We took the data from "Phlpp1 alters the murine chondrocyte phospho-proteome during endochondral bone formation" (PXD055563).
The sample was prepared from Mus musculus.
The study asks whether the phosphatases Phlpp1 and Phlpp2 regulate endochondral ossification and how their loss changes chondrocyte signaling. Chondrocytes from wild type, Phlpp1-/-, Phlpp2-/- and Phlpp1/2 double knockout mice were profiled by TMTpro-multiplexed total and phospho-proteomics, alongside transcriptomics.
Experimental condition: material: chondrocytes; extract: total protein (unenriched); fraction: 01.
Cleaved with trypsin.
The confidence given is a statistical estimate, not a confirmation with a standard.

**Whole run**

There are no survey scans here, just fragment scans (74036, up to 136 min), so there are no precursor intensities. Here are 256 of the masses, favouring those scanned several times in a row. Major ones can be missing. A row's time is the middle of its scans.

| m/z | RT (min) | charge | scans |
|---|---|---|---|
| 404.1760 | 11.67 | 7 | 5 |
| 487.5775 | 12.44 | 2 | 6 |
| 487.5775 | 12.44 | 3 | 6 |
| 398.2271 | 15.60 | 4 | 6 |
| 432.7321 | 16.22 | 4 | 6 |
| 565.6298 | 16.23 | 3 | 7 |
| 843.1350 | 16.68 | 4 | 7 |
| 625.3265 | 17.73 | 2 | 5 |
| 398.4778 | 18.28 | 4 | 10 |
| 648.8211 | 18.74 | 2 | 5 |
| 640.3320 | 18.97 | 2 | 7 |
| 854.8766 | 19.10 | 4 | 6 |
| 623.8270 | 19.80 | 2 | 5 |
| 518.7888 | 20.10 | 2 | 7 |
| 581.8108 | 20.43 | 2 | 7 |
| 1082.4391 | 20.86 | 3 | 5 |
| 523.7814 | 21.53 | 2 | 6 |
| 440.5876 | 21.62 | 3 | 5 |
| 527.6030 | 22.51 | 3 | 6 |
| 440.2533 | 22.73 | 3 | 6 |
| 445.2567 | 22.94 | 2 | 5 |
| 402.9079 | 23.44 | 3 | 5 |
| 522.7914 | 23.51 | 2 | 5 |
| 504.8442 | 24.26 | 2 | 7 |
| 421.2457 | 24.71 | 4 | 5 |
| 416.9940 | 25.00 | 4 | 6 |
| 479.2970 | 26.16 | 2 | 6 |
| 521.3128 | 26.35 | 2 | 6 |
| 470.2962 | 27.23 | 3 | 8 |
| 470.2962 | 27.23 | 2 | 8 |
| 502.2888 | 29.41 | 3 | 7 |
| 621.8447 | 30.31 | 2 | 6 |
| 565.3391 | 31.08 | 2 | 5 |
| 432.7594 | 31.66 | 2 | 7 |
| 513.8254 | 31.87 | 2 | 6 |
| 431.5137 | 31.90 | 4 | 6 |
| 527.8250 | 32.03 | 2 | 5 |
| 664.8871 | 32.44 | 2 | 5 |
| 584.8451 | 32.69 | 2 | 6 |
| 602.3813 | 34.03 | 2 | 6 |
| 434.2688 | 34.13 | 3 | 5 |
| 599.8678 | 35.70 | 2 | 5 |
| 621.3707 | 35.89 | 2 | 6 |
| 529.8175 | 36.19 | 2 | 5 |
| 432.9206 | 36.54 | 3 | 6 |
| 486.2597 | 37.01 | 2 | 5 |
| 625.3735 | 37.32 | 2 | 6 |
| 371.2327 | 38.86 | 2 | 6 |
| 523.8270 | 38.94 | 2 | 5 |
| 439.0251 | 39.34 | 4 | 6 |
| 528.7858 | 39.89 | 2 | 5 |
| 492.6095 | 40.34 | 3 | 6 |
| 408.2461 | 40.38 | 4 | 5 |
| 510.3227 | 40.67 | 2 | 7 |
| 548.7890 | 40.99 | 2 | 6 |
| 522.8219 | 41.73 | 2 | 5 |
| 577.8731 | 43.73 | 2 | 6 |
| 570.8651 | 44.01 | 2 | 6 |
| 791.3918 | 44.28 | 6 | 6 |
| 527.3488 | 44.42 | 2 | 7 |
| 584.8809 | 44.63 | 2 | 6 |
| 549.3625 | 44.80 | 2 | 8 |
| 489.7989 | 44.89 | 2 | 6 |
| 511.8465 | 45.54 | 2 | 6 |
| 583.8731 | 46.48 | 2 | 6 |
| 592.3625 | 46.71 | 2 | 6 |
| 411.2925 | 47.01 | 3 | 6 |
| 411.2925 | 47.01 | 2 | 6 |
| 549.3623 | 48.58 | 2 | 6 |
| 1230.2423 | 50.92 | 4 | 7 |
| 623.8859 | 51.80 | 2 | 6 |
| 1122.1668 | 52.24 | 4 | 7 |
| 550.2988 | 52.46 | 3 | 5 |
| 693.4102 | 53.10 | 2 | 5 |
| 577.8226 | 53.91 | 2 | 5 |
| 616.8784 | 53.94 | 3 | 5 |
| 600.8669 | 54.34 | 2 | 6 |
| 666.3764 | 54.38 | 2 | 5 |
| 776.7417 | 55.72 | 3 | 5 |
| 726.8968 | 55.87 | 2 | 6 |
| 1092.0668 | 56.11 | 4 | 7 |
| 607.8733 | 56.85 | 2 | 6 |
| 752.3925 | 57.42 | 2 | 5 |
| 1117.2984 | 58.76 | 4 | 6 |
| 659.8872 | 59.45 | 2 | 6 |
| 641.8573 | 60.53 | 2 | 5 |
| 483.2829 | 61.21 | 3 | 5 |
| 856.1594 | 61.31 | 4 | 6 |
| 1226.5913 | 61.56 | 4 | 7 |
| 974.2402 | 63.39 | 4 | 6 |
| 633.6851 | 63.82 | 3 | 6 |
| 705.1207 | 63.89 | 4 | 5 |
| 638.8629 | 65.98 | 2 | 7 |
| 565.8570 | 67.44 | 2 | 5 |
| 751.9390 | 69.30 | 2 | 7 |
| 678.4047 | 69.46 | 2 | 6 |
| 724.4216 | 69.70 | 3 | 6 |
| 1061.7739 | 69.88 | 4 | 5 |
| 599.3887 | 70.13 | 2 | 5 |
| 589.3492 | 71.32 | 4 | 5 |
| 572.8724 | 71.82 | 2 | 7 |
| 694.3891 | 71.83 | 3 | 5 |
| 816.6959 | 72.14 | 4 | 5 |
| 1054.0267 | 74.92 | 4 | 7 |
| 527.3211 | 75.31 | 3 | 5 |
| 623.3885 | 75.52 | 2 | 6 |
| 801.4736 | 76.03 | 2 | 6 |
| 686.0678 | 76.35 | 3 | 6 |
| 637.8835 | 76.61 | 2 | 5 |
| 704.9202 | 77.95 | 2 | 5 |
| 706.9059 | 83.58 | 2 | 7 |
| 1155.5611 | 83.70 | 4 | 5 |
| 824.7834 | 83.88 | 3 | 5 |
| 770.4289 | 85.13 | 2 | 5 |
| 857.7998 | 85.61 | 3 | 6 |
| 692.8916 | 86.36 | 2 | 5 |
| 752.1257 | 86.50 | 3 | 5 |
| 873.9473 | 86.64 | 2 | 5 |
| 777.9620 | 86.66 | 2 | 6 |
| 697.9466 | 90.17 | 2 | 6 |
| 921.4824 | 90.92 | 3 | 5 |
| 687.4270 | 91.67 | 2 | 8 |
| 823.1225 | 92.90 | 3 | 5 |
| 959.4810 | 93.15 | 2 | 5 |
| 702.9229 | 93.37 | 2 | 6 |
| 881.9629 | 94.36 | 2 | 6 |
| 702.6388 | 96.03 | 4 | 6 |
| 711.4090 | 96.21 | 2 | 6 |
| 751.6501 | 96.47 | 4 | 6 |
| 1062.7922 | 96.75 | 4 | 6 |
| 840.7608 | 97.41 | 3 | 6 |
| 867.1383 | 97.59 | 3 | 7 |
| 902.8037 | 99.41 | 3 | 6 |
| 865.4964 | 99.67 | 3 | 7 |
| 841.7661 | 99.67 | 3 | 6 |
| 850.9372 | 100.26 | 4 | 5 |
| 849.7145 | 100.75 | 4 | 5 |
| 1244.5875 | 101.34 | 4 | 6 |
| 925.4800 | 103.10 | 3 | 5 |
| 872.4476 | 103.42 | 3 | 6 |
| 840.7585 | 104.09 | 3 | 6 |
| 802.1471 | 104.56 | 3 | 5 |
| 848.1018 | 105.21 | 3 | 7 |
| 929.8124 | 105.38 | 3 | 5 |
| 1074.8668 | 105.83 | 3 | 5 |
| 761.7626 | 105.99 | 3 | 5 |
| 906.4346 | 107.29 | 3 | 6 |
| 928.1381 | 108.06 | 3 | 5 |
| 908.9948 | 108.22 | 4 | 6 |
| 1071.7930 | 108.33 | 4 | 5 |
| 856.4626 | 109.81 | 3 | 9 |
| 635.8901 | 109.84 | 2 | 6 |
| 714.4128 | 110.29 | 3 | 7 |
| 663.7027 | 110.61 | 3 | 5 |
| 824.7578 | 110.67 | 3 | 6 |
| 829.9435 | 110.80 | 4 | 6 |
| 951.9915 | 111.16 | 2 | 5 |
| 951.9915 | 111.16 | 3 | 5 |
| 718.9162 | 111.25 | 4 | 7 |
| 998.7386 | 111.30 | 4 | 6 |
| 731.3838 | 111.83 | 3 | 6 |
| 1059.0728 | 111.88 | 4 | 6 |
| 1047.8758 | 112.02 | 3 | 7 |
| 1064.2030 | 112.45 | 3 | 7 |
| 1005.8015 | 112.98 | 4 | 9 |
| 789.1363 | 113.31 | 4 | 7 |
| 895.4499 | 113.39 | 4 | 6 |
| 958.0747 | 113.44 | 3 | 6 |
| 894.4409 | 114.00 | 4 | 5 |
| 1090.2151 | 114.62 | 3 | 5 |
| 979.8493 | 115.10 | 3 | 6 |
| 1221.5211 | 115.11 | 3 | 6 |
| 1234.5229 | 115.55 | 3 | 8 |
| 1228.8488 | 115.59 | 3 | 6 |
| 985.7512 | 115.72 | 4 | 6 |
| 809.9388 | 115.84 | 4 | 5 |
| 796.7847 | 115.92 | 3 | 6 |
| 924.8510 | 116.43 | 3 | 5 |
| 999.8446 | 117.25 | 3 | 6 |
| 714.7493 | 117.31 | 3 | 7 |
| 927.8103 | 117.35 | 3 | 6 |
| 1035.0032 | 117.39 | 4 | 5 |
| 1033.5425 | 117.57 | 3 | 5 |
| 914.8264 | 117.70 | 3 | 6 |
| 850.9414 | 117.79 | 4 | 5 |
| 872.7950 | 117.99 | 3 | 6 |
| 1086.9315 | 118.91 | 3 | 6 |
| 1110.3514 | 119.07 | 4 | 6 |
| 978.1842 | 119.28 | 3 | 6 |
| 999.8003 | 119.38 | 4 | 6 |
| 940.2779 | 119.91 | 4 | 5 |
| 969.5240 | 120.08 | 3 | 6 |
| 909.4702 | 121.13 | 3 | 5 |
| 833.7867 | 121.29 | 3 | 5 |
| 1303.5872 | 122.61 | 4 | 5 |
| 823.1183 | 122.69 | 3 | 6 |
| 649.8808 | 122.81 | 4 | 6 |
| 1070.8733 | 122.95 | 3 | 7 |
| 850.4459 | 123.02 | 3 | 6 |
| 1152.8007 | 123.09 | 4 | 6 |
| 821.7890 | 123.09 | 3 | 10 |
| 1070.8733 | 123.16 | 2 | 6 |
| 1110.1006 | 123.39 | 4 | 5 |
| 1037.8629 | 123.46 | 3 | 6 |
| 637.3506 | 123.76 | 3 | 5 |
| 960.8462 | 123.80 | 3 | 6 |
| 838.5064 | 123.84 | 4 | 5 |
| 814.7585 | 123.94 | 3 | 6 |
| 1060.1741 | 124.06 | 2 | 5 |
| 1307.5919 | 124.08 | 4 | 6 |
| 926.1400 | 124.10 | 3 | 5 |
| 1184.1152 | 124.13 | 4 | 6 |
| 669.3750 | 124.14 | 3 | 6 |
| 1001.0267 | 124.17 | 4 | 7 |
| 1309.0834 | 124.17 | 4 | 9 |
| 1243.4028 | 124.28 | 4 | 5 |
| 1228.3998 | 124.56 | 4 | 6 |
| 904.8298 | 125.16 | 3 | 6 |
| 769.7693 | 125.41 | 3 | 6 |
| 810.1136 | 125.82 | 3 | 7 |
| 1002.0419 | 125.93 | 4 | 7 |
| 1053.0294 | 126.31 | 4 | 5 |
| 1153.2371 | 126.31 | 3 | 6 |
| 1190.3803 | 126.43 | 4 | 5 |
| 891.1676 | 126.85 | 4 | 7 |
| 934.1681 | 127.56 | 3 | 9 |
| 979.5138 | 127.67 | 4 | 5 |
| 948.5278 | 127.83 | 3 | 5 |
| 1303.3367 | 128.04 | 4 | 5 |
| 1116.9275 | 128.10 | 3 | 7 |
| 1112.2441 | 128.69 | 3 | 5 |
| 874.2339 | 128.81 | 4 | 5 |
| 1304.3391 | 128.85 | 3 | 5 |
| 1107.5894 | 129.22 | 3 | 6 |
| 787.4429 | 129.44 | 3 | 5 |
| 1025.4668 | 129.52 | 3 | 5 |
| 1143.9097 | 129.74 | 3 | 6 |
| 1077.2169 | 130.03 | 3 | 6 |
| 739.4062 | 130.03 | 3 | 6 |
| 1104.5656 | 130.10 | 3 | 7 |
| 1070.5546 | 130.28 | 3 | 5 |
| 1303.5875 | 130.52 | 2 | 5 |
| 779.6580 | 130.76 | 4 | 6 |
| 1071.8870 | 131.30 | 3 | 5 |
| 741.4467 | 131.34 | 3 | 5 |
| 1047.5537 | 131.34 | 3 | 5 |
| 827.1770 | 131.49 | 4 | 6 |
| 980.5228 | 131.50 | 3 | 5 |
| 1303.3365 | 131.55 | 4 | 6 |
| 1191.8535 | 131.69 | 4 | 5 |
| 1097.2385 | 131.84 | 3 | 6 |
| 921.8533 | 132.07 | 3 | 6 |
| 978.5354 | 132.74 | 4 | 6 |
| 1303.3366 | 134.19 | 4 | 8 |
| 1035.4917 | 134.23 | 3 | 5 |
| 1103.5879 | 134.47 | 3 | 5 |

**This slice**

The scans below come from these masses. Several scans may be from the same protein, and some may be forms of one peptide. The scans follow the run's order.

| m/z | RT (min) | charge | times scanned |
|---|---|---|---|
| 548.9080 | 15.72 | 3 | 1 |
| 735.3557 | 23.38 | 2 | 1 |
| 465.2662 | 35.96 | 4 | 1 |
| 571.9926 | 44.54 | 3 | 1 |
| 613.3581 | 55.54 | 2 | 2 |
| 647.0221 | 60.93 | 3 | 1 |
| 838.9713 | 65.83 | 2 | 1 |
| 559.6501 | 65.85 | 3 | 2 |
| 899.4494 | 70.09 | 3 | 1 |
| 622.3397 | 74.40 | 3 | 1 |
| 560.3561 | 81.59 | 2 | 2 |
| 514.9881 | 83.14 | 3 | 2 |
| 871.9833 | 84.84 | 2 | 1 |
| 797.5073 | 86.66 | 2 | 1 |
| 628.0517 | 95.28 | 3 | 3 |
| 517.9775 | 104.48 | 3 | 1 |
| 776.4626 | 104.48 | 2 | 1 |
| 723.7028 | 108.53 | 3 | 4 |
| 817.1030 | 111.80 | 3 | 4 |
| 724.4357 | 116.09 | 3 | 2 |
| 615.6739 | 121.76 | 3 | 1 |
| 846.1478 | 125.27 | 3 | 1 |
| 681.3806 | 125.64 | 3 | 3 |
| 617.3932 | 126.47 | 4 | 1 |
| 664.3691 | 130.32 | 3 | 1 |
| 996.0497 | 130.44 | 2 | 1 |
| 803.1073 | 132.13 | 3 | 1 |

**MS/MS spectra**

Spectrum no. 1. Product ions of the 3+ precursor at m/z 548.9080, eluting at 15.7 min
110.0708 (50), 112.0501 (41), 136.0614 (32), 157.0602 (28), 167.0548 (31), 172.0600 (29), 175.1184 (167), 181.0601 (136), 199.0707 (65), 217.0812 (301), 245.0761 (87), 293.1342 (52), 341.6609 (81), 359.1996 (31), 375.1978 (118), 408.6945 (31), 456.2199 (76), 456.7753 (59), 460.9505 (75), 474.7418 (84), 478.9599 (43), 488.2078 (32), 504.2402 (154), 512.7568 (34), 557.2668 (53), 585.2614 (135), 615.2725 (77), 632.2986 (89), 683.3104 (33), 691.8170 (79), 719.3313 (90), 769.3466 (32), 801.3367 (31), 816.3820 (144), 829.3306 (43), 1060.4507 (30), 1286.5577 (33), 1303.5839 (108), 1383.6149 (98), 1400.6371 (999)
Peptide: DEPSRDEPSQEAER (99%)
Peak identities:
175.12,y1
217.08,a2
245.08,b2
293.13,b5 2+
375.20,y3
408.69,y7 2+
456.22,internal PSRD
488.21,internal SRDE
504.24,y4
557.27,a5
585.26,b5
615.27,y5-NH3
632.30,y5
691.82,y12-H2O 2+
719.33,y6
801.34,a7
816.38,y7
829.33,b7
1060.45,y9
1286.56,y11-NH3
1303.58,y11
1383.61,y12-NH3
1400.64,y12

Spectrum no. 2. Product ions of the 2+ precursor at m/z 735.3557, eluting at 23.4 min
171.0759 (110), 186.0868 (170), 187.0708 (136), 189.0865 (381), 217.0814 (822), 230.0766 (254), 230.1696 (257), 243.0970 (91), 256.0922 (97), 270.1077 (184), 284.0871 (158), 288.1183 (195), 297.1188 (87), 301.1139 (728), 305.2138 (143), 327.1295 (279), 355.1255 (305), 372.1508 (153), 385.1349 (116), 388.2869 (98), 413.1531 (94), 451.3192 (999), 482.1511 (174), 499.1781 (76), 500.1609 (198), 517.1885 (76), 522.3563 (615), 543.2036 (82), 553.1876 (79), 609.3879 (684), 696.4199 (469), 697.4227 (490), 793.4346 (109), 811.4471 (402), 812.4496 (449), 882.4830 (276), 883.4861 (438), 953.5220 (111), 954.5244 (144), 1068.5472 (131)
Peptide: SEANDAADSSAK(+304.21) (99%)
Peak identities:
186.09,internal AN
187.07,internal DA
189.09,a2
217.08,b2
230.08,internal ND
270.11,b3-H2O
288.12,b3
301.11,internal AND
305.21,tag ion
372.15,internal ANDA
385.13,b4-NH3
451.32,y1
499.18,b5-H2O
500.16,b5-NH3
517.19,b5
522.36,y2
609.39,y3
696.42,y4
793.43,y5-H2O
811.45,y5
882.48,y6
953.52,y7
1068.55,y8

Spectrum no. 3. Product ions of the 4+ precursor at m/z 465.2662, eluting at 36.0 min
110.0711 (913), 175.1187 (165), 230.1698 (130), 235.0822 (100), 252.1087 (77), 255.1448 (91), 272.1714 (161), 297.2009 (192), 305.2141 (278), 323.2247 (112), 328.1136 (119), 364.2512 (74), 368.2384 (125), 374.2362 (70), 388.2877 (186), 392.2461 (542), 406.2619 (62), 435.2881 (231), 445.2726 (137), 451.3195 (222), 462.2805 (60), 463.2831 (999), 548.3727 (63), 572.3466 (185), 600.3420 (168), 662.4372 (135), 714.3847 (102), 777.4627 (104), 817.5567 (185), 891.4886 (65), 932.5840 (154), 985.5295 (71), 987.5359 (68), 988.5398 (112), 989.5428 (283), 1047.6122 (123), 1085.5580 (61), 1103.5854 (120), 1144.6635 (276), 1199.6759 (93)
Peptide: (+304.21)-SAHNPDDIK(+304.21)PR (99%)
Peak identities:
110.07,immonium H
175.12,y1
252.11,internal HN
255.14,y2-NH3
272.17,y2
305.21,tag ion
328.11,internal PDD
364.25,a1
392.25,b1
435.29,a2
445.27,b2-H2O
463.28,b2
572.35,a3
600.34,b3
714.38,b4
817.56,y4
932.58,y5
1047.61,y6
1144.66,y7

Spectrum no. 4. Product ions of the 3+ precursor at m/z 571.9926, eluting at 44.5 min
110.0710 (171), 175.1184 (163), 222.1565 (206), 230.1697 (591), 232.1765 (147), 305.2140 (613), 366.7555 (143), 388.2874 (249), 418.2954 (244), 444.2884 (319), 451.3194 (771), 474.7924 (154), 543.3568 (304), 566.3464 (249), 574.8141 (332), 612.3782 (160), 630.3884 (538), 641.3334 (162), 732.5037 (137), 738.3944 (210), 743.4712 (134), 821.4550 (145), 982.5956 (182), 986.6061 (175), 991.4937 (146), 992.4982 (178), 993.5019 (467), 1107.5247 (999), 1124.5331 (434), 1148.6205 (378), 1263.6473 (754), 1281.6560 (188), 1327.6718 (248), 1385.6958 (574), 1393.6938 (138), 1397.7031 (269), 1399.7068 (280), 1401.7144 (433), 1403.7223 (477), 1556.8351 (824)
Peptide: (+304.21)-RVSISEGDDK(+304.21) (90%)
Peak identities:
305.21,tag ion
451.32,y1
543.36,b2-NH3
566.35,y2
574.81,b8 2+
630.39,b3-NH3
738.39,y4
743.47,b4-NH3
1148.62,b8
1263.65,b9

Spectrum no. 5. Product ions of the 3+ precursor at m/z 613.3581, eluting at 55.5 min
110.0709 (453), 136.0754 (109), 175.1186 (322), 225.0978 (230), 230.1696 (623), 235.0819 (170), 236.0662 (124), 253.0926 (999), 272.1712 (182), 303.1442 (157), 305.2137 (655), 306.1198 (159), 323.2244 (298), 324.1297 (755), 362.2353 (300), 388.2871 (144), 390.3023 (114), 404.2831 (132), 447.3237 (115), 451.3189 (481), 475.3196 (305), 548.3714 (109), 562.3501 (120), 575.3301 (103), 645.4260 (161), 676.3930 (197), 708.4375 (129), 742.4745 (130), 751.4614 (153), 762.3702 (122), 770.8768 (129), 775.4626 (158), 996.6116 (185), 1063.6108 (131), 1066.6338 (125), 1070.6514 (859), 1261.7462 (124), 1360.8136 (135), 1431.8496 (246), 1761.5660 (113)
Peptide: DHAVVVGVYRPPPK(+304.21) (99%)
Peak identities:
110.07,immonium H
136.08,immonium Y
225.10,a2
235.08,b2-H2O
253.09,b2
305.21,tag ion
306.12,b3-H2O
324.13,b3
451.32,y1
548.37,y2
645.43,y3
708.44,y10 2+
742.47,y4

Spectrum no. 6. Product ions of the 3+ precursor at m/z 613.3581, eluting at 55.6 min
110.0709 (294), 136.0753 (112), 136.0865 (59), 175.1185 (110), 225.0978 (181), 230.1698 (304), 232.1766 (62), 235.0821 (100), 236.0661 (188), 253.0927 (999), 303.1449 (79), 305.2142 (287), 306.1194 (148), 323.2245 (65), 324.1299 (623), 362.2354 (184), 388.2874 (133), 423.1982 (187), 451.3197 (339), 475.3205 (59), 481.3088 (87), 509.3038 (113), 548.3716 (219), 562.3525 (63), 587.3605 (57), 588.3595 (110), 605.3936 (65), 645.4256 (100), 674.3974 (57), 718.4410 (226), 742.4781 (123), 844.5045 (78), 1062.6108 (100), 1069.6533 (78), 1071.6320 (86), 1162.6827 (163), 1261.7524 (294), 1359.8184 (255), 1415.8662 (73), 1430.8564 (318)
The same precursor as scan 5 and at about the same time. Shared peaks include scan 5's b2, b3, y1, y2, y3 and y4.
Peptide: DHAVVVGVYRPPPK(+304.21) (99%)
Peak identities:
110.07,immonium H
136.08,immonium Y
225.10,a2
235.08,b2-H2O
253.09,b2
305.21,tag ion
306.12,b3-H2O
324.13,b3
423.20,b4
451.32,y1
548.37,y2
645.43,y3
742.48,y4
1415.87,y10

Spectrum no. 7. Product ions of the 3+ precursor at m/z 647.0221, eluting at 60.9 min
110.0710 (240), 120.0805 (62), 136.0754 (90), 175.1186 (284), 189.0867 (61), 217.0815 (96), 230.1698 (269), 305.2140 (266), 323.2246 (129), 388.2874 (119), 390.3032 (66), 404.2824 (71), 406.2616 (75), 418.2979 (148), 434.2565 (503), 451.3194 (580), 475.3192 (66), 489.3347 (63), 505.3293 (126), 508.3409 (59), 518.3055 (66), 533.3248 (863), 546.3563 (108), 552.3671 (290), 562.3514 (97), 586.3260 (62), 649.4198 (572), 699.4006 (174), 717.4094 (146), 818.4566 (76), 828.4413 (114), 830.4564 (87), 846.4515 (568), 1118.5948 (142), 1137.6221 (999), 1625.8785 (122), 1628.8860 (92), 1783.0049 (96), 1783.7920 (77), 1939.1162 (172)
Peptide: (+304.21)-EVPSEVSEEPTK(+304.21) (99%)
Peak identities:
189.09,internal SE-CO
217.08,internal SE
305.21,tag ion
406.26,a1
434.26,b1
451.32,y1
505.33,a2
533.32,b2
552.37,y2
649.42,y3
699.40,b4-H2O
717.41,b4
818.46,a5
828.44,b5-H2O
846.45,b5

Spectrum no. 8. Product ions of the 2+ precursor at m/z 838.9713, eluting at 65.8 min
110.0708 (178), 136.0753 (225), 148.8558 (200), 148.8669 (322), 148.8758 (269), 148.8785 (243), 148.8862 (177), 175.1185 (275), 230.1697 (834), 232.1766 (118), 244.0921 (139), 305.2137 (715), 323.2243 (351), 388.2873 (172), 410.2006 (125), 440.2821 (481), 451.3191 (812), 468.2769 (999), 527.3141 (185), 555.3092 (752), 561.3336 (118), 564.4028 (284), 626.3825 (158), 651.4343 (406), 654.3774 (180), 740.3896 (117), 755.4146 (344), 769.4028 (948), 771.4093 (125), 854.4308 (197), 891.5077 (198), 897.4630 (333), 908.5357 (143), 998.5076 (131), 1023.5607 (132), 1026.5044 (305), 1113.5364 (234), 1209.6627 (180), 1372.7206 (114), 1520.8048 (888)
Peptide: (+304.21)-YSVDQESLK(+304.21) (99%)
Peak identities:
136.08,immonium Y
244.09,internal DQ
305.21,tag ion
440.28,a1
451.32,y1
468.28,b1
527.31,a2
555.31,b2
564.40,y2
626.38,a3
651.43,y3
654.38,b3
769.40,b4
891.51,y5-NH3
897.46,b5
908.54,y5
998.51,a6
1023.56,y6
1026.50,b6
1113.54,b7
1209.66,y8

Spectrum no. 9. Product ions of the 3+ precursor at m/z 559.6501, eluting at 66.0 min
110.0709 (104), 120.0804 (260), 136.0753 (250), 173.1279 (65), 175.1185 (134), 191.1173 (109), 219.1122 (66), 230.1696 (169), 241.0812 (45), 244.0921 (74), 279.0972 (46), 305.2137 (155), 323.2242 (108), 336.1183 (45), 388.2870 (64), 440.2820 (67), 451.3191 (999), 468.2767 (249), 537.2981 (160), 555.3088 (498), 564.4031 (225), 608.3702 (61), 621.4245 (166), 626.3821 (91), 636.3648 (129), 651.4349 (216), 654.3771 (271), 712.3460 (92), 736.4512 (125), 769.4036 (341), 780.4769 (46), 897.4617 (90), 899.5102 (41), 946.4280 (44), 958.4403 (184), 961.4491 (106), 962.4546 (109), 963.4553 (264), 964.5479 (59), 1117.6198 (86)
Same neutral mass as scan 8, in a different charge state and at about the same time. The peaks in common include scan 8's b1, b2, b3, b4, b5, y1, y2 and y3.
Peptide: (+304.21)-YSVDQESLK(+304.21) (99%)
Peak identities:
136.08,immonium Y
244.09,internal DQ
305.21,tag ion
440.28,a1
451.32,y1
468.28,b1
537.30,b2-H2O
555.31,b2
564.40,y2
626.38,a3
636.36,b3-H2O
651.43,y3
654.38,b3
769.40,b4
780.48,y4
897.46,b5

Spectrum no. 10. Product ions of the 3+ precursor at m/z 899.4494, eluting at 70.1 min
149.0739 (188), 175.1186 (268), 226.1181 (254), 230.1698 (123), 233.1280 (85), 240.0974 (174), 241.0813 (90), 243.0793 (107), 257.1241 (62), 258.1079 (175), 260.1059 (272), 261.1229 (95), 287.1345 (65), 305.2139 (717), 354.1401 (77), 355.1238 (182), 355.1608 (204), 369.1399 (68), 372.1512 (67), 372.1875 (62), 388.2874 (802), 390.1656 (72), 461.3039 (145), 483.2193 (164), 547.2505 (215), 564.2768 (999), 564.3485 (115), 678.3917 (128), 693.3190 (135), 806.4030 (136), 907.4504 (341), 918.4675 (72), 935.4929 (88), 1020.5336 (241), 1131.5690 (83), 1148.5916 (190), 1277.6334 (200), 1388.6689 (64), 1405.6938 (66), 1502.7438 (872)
Peptide: MQQENMK(+304.21)PQEQLTLEPYER (99%)
Peak identities:
175.12,y1
226.12,internal PQ
233.13,internal PY-CO
240.10,internal QE-H2O
243.08,b2-NH3
257.12,internal QQ
258.11,internal QE
260.11,b2
261.12,internal PY
287.13,y2-NH3
305.21,tag ion
354.14,internal QEN-H2O
355.16,internal PQE
372.15,internal QEN
390.17,internal EPY
483.22,internal PQEQ
547.25,y4-NH3
564.28,y4
564.35,internal MK(+304.21)
678.39,internal NMK(+304.21)
693.32,y5
806.40,y6
907.45,y7
1020.53,y8
1131.57,y9-NH3
1148.59,y9
1277.63,y10
1388.67,y11-NH3
1405.69,y11
1502.74,y12

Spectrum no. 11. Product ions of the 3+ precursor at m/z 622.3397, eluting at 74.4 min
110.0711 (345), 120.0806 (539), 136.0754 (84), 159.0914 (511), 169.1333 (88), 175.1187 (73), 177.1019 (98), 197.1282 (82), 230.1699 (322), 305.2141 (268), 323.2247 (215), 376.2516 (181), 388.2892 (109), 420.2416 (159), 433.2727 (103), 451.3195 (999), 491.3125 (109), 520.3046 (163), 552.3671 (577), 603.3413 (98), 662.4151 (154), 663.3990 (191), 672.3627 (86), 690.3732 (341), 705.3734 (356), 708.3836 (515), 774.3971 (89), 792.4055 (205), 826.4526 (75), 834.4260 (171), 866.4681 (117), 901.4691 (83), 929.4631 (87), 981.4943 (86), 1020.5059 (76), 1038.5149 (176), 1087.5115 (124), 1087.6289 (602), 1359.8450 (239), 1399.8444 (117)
Peptide: (+304.21)-AGSTSWSGFQTK(+304.21) (99%)
Peak identities:
120.08,immonium F
159.09,immonium W
305.21,tag ion
376.25,b1
433.27,b2
451.32,y1
520.30,b3
552.37,y2
603.34,b4-H2O
662.42,y3-H2O
663.40,y3-NH3
690.37,b5-H2O
708.38,b5
981.49,b7
1020.51,b8-H2O
1038.51,b8

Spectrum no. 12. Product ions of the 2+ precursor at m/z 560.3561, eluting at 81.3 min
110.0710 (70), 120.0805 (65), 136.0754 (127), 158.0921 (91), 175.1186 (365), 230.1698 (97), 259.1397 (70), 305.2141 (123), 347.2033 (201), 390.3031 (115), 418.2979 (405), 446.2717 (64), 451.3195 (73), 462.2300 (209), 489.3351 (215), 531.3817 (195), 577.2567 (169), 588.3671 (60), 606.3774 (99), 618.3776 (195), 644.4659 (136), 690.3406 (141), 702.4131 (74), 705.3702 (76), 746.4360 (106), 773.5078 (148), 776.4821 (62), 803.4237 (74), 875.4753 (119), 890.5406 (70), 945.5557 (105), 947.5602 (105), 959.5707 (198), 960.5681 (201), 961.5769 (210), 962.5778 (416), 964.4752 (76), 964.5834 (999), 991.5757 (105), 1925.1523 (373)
Peptide: (+304.21)-LLLEATR (99%)
Peak identities:
158.09,y1-NH3
175.12,y1
259.14,y2-NH3
305.21,tag ion
347.20,y3
390.30,a1
418.30,b1
531.38,b2
644.47,b3
702.41,y6
773.51,b4

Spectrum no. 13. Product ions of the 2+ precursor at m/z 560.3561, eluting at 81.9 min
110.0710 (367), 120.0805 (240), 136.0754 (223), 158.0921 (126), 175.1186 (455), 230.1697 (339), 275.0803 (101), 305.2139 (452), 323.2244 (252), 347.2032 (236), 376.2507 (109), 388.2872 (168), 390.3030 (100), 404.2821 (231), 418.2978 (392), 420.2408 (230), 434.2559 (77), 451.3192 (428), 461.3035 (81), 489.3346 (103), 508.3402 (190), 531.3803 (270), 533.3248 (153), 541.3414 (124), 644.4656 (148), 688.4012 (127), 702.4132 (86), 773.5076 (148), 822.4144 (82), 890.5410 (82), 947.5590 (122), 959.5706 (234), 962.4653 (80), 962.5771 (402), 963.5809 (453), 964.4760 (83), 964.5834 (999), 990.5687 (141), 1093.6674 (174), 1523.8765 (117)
The same precursor as scan 12. The peaks in common include scan 12's b1, b2, b3, b4, y1, y3 and y6.
Peptide: (+304.21)-LLLEATR (95%)
Peak identities:
158.09,y1-NH3
175.12,y1
305.21,tag ion
347.20,y3
390.30,a1
418.30,b1
531.38,b2
644.47,b3
702.41,y6
773.51,b4

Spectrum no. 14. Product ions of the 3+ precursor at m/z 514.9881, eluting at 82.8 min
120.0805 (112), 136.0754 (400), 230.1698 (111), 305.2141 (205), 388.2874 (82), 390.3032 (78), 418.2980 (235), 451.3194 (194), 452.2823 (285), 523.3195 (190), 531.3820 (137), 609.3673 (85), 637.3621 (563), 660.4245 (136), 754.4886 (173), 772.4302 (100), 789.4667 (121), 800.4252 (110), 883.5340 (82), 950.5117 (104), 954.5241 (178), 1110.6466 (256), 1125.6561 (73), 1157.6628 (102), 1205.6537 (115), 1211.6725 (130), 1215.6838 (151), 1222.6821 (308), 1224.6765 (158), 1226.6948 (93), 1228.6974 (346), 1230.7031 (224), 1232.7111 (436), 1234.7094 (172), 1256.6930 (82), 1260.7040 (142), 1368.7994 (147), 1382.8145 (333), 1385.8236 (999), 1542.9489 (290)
Peptide: (+304.21)-ILEEFRK(+304.21) (99%)
Peak identities:
120.08,immonium F
305.21,tag ion
390.30,a1
418.30,b1
451.32,y1
531.38,b2
660.42,b3
754.49,y3
789.47,b4
883.53,y4
1125.66,y6
1542.95,precursor

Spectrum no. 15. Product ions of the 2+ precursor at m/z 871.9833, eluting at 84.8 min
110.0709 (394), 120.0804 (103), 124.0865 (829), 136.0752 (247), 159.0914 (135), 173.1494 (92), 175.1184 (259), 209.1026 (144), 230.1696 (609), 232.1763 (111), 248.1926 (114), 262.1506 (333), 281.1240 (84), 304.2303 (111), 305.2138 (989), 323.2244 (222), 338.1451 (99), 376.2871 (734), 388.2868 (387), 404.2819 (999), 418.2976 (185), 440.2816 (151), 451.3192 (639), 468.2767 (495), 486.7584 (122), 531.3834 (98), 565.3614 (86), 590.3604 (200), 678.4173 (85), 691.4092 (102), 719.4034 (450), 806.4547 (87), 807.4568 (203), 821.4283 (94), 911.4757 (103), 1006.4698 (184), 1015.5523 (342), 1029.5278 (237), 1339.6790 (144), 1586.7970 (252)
Peptide: unassigned

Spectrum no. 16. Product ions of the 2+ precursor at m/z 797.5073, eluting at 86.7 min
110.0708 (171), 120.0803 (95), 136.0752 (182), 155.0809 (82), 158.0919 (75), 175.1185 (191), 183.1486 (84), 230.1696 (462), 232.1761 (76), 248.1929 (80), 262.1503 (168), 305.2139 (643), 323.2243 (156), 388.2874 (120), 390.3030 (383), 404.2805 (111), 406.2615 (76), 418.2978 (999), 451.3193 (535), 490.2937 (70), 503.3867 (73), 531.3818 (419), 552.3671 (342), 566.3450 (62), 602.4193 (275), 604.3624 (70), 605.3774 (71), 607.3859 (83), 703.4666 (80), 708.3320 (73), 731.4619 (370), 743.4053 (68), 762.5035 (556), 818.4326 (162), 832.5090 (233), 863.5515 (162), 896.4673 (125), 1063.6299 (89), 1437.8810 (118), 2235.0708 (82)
Peptide: (+304.21)-LIAETPITK(+304.21) (99%)
Peak identities:
305.21,tag ion
390.30,a1
418.30,b1
451.32,y1
503.39,a2
531.38,b2
552.37,y2
602.42,b3
703.47,a4
731.46,b4
762.50,y4
832.51,b5
863.55,y5
1063.63,y7

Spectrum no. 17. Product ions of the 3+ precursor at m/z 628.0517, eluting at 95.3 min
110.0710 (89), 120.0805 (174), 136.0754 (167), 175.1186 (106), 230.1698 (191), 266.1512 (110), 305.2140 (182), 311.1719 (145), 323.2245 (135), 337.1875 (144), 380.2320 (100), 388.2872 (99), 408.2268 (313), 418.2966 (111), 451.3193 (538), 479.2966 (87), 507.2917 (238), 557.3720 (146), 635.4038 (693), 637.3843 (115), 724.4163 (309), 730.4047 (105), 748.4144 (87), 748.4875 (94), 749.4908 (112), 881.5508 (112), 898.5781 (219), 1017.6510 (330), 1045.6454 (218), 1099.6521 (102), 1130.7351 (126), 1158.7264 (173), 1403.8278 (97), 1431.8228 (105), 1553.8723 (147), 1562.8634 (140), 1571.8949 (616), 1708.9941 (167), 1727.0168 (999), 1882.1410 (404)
Peptide: (+304.21)-RLPLNFLSGEK(+304.21) (98%)
Peak identities:
120.08,immonium F
305.21,tag ion
451.32,y1
557.37,b2-NH3
637.38,y3
724.42,y4
881.55,b5-NH3
898.58,b5
1017.65,a6
1045.65,b6
1130.74,a7
1158.73,b7
1403.83,y10-H2O
1431.82,b10
1882.14,precursor

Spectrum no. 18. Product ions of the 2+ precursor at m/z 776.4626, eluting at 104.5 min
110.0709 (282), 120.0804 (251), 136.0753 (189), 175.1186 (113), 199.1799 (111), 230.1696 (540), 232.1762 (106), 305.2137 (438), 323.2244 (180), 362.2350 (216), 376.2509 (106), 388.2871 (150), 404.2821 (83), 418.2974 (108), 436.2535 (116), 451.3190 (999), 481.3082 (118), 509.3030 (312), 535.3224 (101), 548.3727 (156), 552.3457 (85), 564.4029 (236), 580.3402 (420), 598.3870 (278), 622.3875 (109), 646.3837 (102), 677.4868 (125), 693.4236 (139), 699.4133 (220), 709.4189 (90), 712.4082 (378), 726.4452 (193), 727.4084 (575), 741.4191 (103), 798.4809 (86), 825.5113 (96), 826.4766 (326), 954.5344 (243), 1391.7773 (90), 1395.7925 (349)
Peptide: (+304.21)-GFAFVQFK(+304.21) (99%)
Peak identities:
120.08,immonium F
305.21,tag ion
362.24,b1
451.32,y1
481.31,a2
509.30,b2
552.35,a3
580.34,b3
598.39,y2
699.41,a4
709.42,y3-NH3
726.45,y3
727.41,b4
798.48,a5
825.51,y4
826.48,b5
954.53,b6

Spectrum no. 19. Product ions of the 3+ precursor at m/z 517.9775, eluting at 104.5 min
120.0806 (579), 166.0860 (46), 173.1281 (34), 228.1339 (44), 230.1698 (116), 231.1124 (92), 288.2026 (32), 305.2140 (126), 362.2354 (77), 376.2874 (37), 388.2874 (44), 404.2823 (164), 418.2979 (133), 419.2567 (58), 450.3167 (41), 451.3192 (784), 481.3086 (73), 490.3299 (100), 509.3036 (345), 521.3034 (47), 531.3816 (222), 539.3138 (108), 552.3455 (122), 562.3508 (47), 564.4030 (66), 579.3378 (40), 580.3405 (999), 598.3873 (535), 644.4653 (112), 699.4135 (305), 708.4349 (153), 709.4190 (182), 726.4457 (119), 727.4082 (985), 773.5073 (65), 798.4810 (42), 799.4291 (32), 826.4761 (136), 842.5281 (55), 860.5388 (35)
Same neutral mass as scan 18, in a different charge state and at about the same time. The peaks in common include that scan's b1, b2, b3, b4, b5, y1, y2 and y3.
Peptide: (+304.21)-GFAFVQFK(+304.21) (99%)
Peak identities:
120.08,immonium F
228.13,internal VQ
305.21,tag ion
362.24,b1
451.32,y1
481.31,a2
509.30,b2
552.35,a3
580.34,b3
598.39,y2
699.41,a4
708.43,y3-H2O
709.42,y3-NH3
726.45,y3
727.41,b4
798.48,a5
826.48,b5

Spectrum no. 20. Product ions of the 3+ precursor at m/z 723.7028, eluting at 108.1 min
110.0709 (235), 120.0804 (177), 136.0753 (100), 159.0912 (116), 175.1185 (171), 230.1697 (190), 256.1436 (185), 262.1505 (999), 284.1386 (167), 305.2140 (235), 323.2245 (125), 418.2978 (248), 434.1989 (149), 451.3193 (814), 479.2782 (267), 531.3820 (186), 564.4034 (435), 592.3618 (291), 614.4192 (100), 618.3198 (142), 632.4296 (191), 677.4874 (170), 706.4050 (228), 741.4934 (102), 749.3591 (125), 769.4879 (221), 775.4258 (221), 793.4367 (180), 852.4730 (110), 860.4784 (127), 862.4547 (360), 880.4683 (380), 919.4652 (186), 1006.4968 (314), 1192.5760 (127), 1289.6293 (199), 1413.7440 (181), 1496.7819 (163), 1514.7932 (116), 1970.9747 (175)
Peptide: (+304.21)-SSLNSSPWSGLMALGN(+0.98)SR (99%)
Peak identities:
159.09,immonium W
175.12,y1
256.14,internal PW-CO
262.15,y2
284.14,internal PW
305.21,tag ion
434.20,y4
479.28,b2
592.36,b3
618.32,y6
706.41,b4
749.36,y7
775.43,b5-H2O
793.44,b5
852.47,a6
880.47,b6
919.47,y9
1006.50,y10
1192.58,y11
1289.63,y12

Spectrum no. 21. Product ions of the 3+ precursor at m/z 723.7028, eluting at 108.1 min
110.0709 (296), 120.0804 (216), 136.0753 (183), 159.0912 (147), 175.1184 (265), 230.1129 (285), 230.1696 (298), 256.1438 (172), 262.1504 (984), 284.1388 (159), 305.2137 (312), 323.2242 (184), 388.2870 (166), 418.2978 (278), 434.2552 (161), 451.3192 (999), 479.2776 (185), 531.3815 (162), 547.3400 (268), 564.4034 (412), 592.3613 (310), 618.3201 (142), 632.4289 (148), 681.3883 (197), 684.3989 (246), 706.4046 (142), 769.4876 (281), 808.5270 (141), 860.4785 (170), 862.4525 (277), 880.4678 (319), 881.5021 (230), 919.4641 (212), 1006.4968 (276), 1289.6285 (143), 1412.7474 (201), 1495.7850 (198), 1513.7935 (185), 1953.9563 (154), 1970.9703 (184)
Same precursor as scan 20 and at about the same time. Shared peaks include scan 20's b4, b6, y1, y2, y6, y9, y10 and y12.
Peptide: (+304.21)-SSLNSSPWSGLMALGN(+0.98)SR (98%)
Peak identities:
159.09,immonium W
175.12,y1
262.15,y2
305.21,tag ion
479.28,b2
592.36,b3
618.32,y6
706.40,b4
880.47,b6
919.46,y9
1006.50,y10
1289.63,y12

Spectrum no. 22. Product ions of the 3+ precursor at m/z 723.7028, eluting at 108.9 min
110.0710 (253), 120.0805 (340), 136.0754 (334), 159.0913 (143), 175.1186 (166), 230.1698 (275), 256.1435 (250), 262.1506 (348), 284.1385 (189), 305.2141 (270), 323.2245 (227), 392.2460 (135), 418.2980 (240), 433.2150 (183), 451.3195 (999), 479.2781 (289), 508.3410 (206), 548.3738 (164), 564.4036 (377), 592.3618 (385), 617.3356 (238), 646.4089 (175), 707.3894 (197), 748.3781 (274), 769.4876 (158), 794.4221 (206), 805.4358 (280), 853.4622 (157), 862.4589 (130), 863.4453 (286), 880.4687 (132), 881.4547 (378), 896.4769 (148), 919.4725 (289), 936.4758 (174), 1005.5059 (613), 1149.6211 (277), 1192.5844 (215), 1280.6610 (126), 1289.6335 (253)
The same precursor as scan 20. A modification may sit on another residue here, which would move the fragments between the two sites. Shared peaks include that scan's b2, b3, y1 and y2.
Peptide: (+304.21)-SSLN(+0.98)SSPWSGLMALGNSR (99%)
Peak identities:
159.09,immonium W
175.12,y1
262.15,y2
305.21,tag ion
392.25,b1
433.22,y4
479.28,b2
592.36,b3
617.34,y6
707.39,b4
748.38,y7
794.42,b5
853.46,a6
863.45,b6-H2O
881.45,b6
1005.51,y10

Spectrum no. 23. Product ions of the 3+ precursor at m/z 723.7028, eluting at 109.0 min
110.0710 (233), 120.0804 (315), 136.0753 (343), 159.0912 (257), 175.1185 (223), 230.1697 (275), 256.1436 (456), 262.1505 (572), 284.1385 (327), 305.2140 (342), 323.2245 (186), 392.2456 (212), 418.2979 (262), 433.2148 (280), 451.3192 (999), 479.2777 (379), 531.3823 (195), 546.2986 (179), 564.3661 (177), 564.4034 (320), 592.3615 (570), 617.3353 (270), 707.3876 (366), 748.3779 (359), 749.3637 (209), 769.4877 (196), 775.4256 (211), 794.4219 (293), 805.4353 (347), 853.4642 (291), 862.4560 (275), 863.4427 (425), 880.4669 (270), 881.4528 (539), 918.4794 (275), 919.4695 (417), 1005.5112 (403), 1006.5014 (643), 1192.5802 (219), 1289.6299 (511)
The same precursor as scan 20. A modification may sit on another residue here, which would move the fragments between the two sites. The peaks in common include scan 20's b2, b3, y1 and y2.
Peptide: (+304.21)-SSLN(+0.98)SSPWSGLMALGNSR (98%)
Peak identities:
159.09,immonium W
175.12,y1
256.14,internal PW-CO
262.15,y2
284.14,internal PW
305.21,tag ion
392.25,b1
433.21,y4
479.28,b2
546.30,y5
564.37,a3
592.36,b3
617.34,y6
707.39,b4
748.38,y7
794.42,b5
863.44,b6-H2O
881.45,b6
918.48,y9
1005.51,y10

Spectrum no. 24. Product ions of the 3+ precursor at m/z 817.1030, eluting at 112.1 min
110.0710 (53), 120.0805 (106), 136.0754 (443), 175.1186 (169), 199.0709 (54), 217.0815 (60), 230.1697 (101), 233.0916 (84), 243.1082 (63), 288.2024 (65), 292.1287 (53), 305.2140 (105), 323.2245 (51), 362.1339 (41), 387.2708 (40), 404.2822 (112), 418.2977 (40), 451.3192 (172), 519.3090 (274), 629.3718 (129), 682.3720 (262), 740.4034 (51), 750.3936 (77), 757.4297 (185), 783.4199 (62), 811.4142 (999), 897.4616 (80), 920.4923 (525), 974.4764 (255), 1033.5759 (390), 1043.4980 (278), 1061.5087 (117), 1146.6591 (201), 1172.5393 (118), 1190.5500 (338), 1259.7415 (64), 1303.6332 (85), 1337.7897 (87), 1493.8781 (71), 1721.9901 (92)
Peptide: (+304.21)-VDYEYSELLLYQNQVLR (99%)
Peak identities:
136.08,immonium Y
175.12,y1
199.07,internal SE-H2O
217.08,internal SE
243.11,internal QN
288.20,y2
292.13,internal YQ
305.21,tag ion
387.27,y3
404.28,b1
519.31,b2
629.37,y5
682.37,b3
740.40,y6-NH3
757.43,y6
783.42,a4
811.41,b4
920.49,y7
974.48,b5
1033.58,y8
1043.50,b6-H2O
1061.51,b6
1146.66,y9
1172.54,b7-H2O
1190.55,b7
1259.74,y10
1303.63,b8

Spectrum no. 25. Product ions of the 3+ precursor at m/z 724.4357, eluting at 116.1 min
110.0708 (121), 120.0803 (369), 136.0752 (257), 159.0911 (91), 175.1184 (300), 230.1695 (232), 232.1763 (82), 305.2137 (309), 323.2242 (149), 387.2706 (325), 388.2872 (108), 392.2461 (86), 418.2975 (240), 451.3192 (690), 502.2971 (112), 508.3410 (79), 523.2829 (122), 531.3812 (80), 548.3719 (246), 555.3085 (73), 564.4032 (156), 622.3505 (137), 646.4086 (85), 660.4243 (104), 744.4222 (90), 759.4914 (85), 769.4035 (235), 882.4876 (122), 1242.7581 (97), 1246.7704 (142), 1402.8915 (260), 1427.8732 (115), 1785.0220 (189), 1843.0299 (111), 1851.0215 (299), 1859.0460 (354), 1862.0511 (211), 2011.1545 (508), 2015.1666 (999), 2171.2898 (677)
Peptide: (+304.21)-SYVDLLK(+304.21)LEDVLR (99%)
Peak identities:
136.08,immonium Y
175.12,y1
305.21,tag ion
387.27,y3
392.25,b1
502.30,y4
555.31,b2
744.42,y6
769.40,b4
882.49,b5
1402.89,y9
1427.87,b7
1785.02,b10
2171.29,precursor

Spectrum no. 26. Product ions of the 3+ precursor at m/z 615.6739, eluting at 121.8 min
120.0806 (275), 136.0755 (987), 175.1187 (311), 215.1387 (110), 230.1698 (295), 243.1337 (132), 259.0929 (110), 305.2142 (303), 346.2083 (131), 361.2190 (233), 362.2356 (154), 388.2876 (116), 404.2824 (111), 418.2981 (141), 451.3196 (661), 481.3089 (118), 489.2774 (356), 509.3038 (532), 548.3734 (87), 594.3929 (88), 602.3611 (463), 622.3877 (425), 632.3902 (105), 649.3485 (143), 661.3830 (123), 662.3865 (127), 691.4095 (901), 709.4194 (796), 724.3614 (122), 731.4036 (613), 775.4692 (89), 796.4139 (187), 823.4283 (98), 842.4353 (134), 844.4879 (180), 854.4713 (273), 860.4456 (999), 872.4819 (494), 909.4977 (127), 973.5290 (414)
Peptide: (+304.21)-GFLSYLEEIQSVR (99%)
Peak identities:
120.08,immonium F
136.08,immonium Y
175.12,y1
215.14,internal LE-CO
243.13,internal LE
259.09,internal EE
305.21,tag ion
361.22,y3
362.24,b1
481.31,a2
489.28,y4
509.30,b2
594.39,a3
602.36,y5
622.39,b3
691.41,b4-H2O
709.42,b4
731.40,y6
842.44,y7-H2O
844.49,a5
854.47,b5-H2O
860.45,y7
872.48,b5
973.53,y8

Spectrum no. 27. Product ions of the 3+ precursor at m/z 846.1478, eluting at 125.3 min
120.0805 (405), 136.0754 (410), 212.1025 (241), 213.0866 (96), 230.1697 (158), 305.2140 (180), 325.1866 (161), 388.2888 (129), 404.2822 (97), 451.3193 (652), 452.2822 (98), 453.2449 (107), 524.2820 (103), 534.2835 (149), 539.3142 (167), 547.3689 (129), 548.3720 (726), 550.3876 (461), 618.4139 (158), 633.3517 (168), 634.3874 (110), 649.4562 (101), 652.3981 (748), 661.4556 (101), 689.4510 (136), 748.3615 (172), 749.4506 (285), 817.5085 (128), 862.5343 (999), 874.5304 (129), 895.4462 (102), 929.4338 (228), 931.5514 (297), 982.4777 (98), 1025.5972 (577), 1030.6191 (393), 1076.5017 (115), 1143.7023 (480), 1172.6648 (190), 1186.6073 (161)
Peptide: (+304.21)-FSLPLYFVSAADGTNVVK(+304.21) (99%)
Peak identities:
120.08,immonium F
136.08,immonium Y
305.21,tag ion
451.32,y1
452.28,b1
539.31,b2
550.39,y2
633.35,y10 2+
634.39,b3-H2O
649.46,y3
652.40,b3
749.45,b4
862.53,b5
1025.60,b6
1172.66,b7

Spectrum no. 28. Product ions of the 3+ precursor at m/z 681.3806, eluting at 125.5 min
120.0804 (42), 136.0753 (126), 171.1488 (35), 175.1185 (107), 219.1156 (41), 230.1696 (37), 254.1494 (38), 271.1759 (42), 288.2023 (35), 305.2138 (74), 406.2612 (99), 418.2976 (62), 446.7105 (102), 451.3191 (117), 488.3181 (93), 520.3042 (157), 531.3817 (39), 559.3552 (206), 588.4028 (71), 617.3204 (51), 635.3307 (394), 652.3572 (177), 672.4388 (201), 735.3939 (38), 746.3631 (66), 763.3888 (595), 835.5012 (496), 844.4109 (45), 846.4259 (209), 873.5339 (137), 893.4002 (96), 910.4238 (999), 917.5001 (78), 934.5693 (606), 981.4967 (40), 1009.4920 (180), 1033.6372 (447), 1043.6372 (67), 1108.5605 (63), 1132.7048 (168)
Peptide: (+304.21)-TNDQM(+15.99)VVVYLASLIR (99%)
Peak identities:
136.08,immonium Y
175.12,y1
271.18,y2-NH3
288.20,y2
305.21,tag ion
406.26,b1
488.32,y4
520.30,b2
559.36,y5
617.32,b3-H2O
635.33,b3
672.44,y6
735.39,a4
746.36,b4-NH3
763.39,b4
835.50,y7
846.43,b5-CH4SO
893.40,b5-NH3
910.42,b5
934.57,y8
981.50,a6
1009.49,b6
1033.64,y9
1108.56,b7
1132.70,y10

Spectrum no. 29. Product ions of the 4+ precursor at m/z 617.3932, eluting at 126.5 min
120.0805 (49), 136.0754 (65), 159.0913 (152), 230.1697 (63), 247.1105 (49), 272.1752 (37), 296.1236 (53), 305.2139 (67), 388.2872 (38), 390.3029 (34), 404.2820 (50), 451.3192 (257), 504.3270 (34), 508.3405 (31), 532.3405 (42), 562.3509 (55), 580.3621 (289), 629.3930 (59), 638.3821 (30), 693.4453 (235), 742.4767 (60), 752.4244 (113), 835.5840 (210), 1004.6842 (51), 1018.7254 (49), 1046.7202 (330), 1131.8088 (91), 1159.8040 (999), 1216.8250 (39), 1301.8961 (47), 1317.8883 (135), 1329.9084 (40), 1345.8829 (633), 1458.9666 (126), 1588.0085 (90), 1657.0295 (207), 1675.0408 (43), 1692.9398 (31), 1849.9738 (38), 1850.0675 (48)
Peptide: (+304.21)-VK(+304.21)PLIWIESVIEK(+304.21) (99%)
Peak identities:
159.09,immonium W
305.21,tag ion
404.28,b1
451.32,y1
562.35,y2-H2O
580.36,y2
693.45,y3
1018.73,a4
1046.72,b4
1131.81,a5
1159.80,b5
1317.89,a6
1345.88,b6
1458.97,b7
1588.01,b8
1657.03,b9-H2O
1675.04,b9

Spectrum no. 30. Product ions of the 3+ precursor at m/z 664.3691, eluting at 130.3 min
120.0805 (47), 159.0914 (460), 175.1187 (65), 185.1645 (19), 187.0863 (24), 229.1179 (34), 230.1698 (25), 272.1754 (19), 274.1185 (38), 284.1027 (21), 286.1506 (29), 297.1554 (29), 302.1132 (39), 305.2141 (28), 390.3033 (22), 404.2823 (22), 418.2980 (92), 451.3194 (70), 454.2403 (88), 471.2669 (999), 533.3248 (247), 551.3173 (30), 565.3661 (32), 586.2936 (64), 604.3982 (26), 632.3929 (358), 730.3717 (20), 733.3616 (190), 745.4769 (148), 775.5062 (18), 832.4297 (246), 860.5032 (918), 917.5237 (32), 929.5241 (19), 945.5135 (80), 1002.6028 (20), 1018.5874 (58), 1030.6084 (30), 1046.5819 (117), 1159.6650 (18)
Peptide: (+304.21)-IDVIDWLVFDPAQR (99%)
Peak identities:
120.08,immonium F
159.09,immonium W
175.12,y1
229.12,internal ID
274.12,internal DW-CO
286.15,y2-NH3
297.16,internal PAQ
302.11,internal DW
305.21,tag ion
390.30,a1
418.30,b1
454.24,y4-NH3
471.27,y4
533.32,b2
586.29,y5
604.40,a3
632.39,b3
733.36,y6
745.48,b4
832.43,y7
860.50,b5
945.51,y8
1018.59,a6
1046.58,b6
1159.67,b7

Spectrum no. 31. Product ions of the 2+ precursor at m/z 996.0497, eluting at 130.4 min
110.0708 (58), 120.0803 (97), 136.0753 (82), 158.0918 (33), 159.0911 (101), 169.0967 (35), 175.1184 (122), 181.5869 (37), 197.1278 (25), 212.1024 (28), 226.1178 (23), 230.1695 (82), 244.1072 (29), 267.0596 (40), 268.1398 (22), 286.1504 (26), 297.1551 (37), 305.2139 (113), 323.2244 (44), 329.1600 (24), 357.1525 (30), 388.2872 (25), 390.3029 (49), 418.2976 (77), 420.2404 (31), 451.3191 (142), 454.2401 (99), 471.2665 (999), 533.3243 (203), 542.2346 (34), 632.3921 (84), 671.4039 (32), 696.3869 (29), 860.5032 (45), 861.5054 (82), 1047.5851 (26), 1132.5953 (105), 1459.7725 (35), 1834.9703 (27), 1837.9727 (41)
Same neutral mass as scan 30, at another charge and at about the same time. Shared peaks include scan 30's b1, b2, b3, b5, y1 and y4.
Peptide: (+304.21)-IDVIDWLVFDPAQR (90%)
Peak identities:
120.08,immonium F
158.09,y1-NH3
159.09,immonium W
169.10,internal PA
175.12,y1
286.15,y2-NH3
297.16,internal PAQ
305.21,tag ion
390.30,a1
418.30,b1
454.24,y4-NH3
471.27,y4
533.32,b2
632.39,b3
860.50,b5

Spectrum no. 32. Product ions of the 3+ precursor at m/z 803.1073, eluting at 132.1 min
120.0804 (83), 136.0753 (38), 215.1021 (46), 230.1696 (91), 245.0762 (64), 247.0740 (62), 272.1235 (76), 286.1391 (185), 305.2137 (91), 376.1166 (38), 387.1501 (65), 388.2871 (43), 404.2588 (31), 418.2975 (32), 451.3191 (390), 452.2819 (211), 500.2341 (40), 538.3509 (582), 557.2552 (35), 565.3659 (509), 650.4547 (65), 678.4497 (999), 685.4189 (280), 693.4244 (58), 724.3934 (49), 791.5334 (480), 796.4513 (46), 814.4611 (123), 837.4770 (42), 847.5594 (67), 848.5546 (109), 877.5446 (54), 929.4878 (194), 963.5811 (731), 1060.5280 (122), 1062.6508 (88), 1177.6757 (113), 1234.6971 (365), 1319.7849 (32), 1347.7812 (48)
Peptide: (+304.21)-FLILGDVDGLMDEFSK(+304.21) (99%)
Peak identities:
120.08,immonium F
215.10,internal DV
245.08,internal DE
247.07,internal MD
272.12,internal GDV
286.14,internal LGD
305.21,tag ion
376.12,internal MDE
387.15,internal GDVD
451.32,y1
452.28,b1
538.35,y2
565.37,b2
650.45,a3
678.45,b3
685.42,y3
791.53,b4
796.45,y4-H2O
814.46,y4
848.55,b5
929.49,y5
963.58,b6
1060.53,y6
1062.65,b7
1177.68,b8
1234.70,b9
1319.78,a10
1347.78,b10

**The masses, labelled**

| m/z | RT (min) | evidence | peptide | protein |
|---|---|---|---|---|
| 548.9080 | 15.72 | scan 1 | DEPSRDEPSQEAER | Gemin5 |
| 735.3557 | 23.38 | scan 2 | SEANDAADSSAK(+304.21) | Casc3 |
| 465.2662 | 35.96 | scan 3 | (+304.21)-SAHNPDDIK(+304.21)PR | Casc3 |
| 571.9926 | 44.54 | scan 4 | (+304.21)-RVSISEGDDK(+304.21) | Fbl |
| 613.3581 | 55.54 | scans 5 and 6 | DHAVVVGVYRPPPK(+304.21) | Fbl (or a close relative) |
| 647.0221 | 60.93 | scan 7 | (+304.21)-EVPSEVSEEPTK(+304.21) | Uri1 |
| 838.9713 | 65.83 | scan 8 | (+304.21)-YSVDQESLK(+304.21) | Nln |
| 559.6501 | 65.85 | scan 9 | (+304.21)-YSVDQESLK(+304.21) | Nln |
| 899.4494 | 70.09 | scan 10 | MQQENMK(+304.21)PQEQLTLEPYER | Fbl |
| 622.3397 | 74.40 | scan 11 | (+304.21)-AGSTSWSGFQTK(+304.21) | Rbm28 |
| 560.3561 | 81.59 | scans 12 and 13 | (+304.21)-LLLEATR | Rbm28 |
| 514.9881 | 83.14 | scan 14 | (+304.21)-ILEEFRK(+304.21) | Naa15 |
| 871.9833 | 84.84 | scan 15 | unassigned | - |
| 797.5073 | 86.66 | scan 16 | (+304.21)-LIAETPITK(+304.21) | Gemin5 |
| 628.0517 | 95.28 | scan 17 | (+304.21)-RLPLNFLSGEK(+304.21) | Naa15 |
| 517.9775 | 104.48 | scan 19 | (+304.21)-GFAFVQFK(+304.21) | Rbm28 |
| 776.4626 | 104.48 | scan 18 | (+304.21)-GFAFVQFK(+304.21) | Rbm28 |
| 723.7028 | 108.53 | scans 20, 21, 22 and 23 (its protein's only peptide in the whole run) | (+304.21)-SSLN(+0.98)SSPWSGLMALGNSR | Stt3b (rests on one peptide) |
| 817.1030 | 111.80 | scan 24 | (+304.21)-VDYEYSELLLYQNQVLR | Naa15 |
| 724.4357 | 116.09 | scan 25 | (+304.21)-SYVDLLK(+304.21)LEDVLR | Naa15 |
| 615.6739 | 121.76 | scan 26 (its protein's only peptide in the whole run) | (+304.21)-GFLSYLEEIQSVR | Ptpn21 (or a close relative) (rests on one peptide) |
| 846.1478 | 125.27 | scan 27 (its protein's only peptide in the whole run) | (+304.21)-FSLPLYFVSAADGTNVVK(+304.21) | Rabl2 (rests on one peptide) |
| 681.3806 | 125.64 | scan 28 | (+304.21)-TNDQM(+15.99)VVVYLASLIR | Psmd7 |
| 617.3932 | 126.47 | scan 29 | (+304.21)-VK(+304.21)PLIWIESVIEK(+304.21) | Ap1m1 (or a close relative) |
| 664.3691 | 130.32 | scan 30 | (+304.21)-IDVIDWLVFDPAQR | Nup107 |
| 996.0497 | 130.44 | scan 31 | (+304.21)-IDVIDWLVFDPAQR | Nup107 |
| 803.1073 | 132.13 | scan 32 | (+304.21)-FLILGDVDGLMDEFSK(+304.21) | Nup107 |

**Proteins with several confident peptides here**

- Scans 1 and 16: 2 peptides of Gem-associated protein 5 (Gemin5, Q8BX17). These scans cover residues 230-238 and 1394-1407 of its 1502 residues.
- Scans 2 and 3: 2 peptides of Protein CASC3 (Casc3, Q8K3W3). These scans cover residues 115-126 and 243-253 of its 698 residues.
- Scans 4, 5, 6 and 10: 3 peptides of rRNA 2'-O-methyltransferase fibrillarin (Fbl, P35550). These scans cover residues 128-137 and 292-324 of its 327 residues. 1 of the peptides could also come from a close relative.
- Scans 11, 12, 13, 18 and 19: 3 peptides of RNA-binding protein 28 (Rbm28, Q8CGC6). These scans cover residues 155-162, 496-502 and 632-643 of its 750 residues.
- Scans 14, 17, 24 and 25: 4 peptides of N-alpha-acetyltransferase 15, NatA auxiliary subunit (Naa15, Q80UM3). These scans cover residues 170-176, 185-201, 295-305 and 537-549 of its 865 residues.
- Scans 30, 31 and 32: 2 peptides of Nuclear pore complex protein Nup107 (Nup107, Q8BH74). These scans cover residues 519-534 and 673-686 of its 926 residues.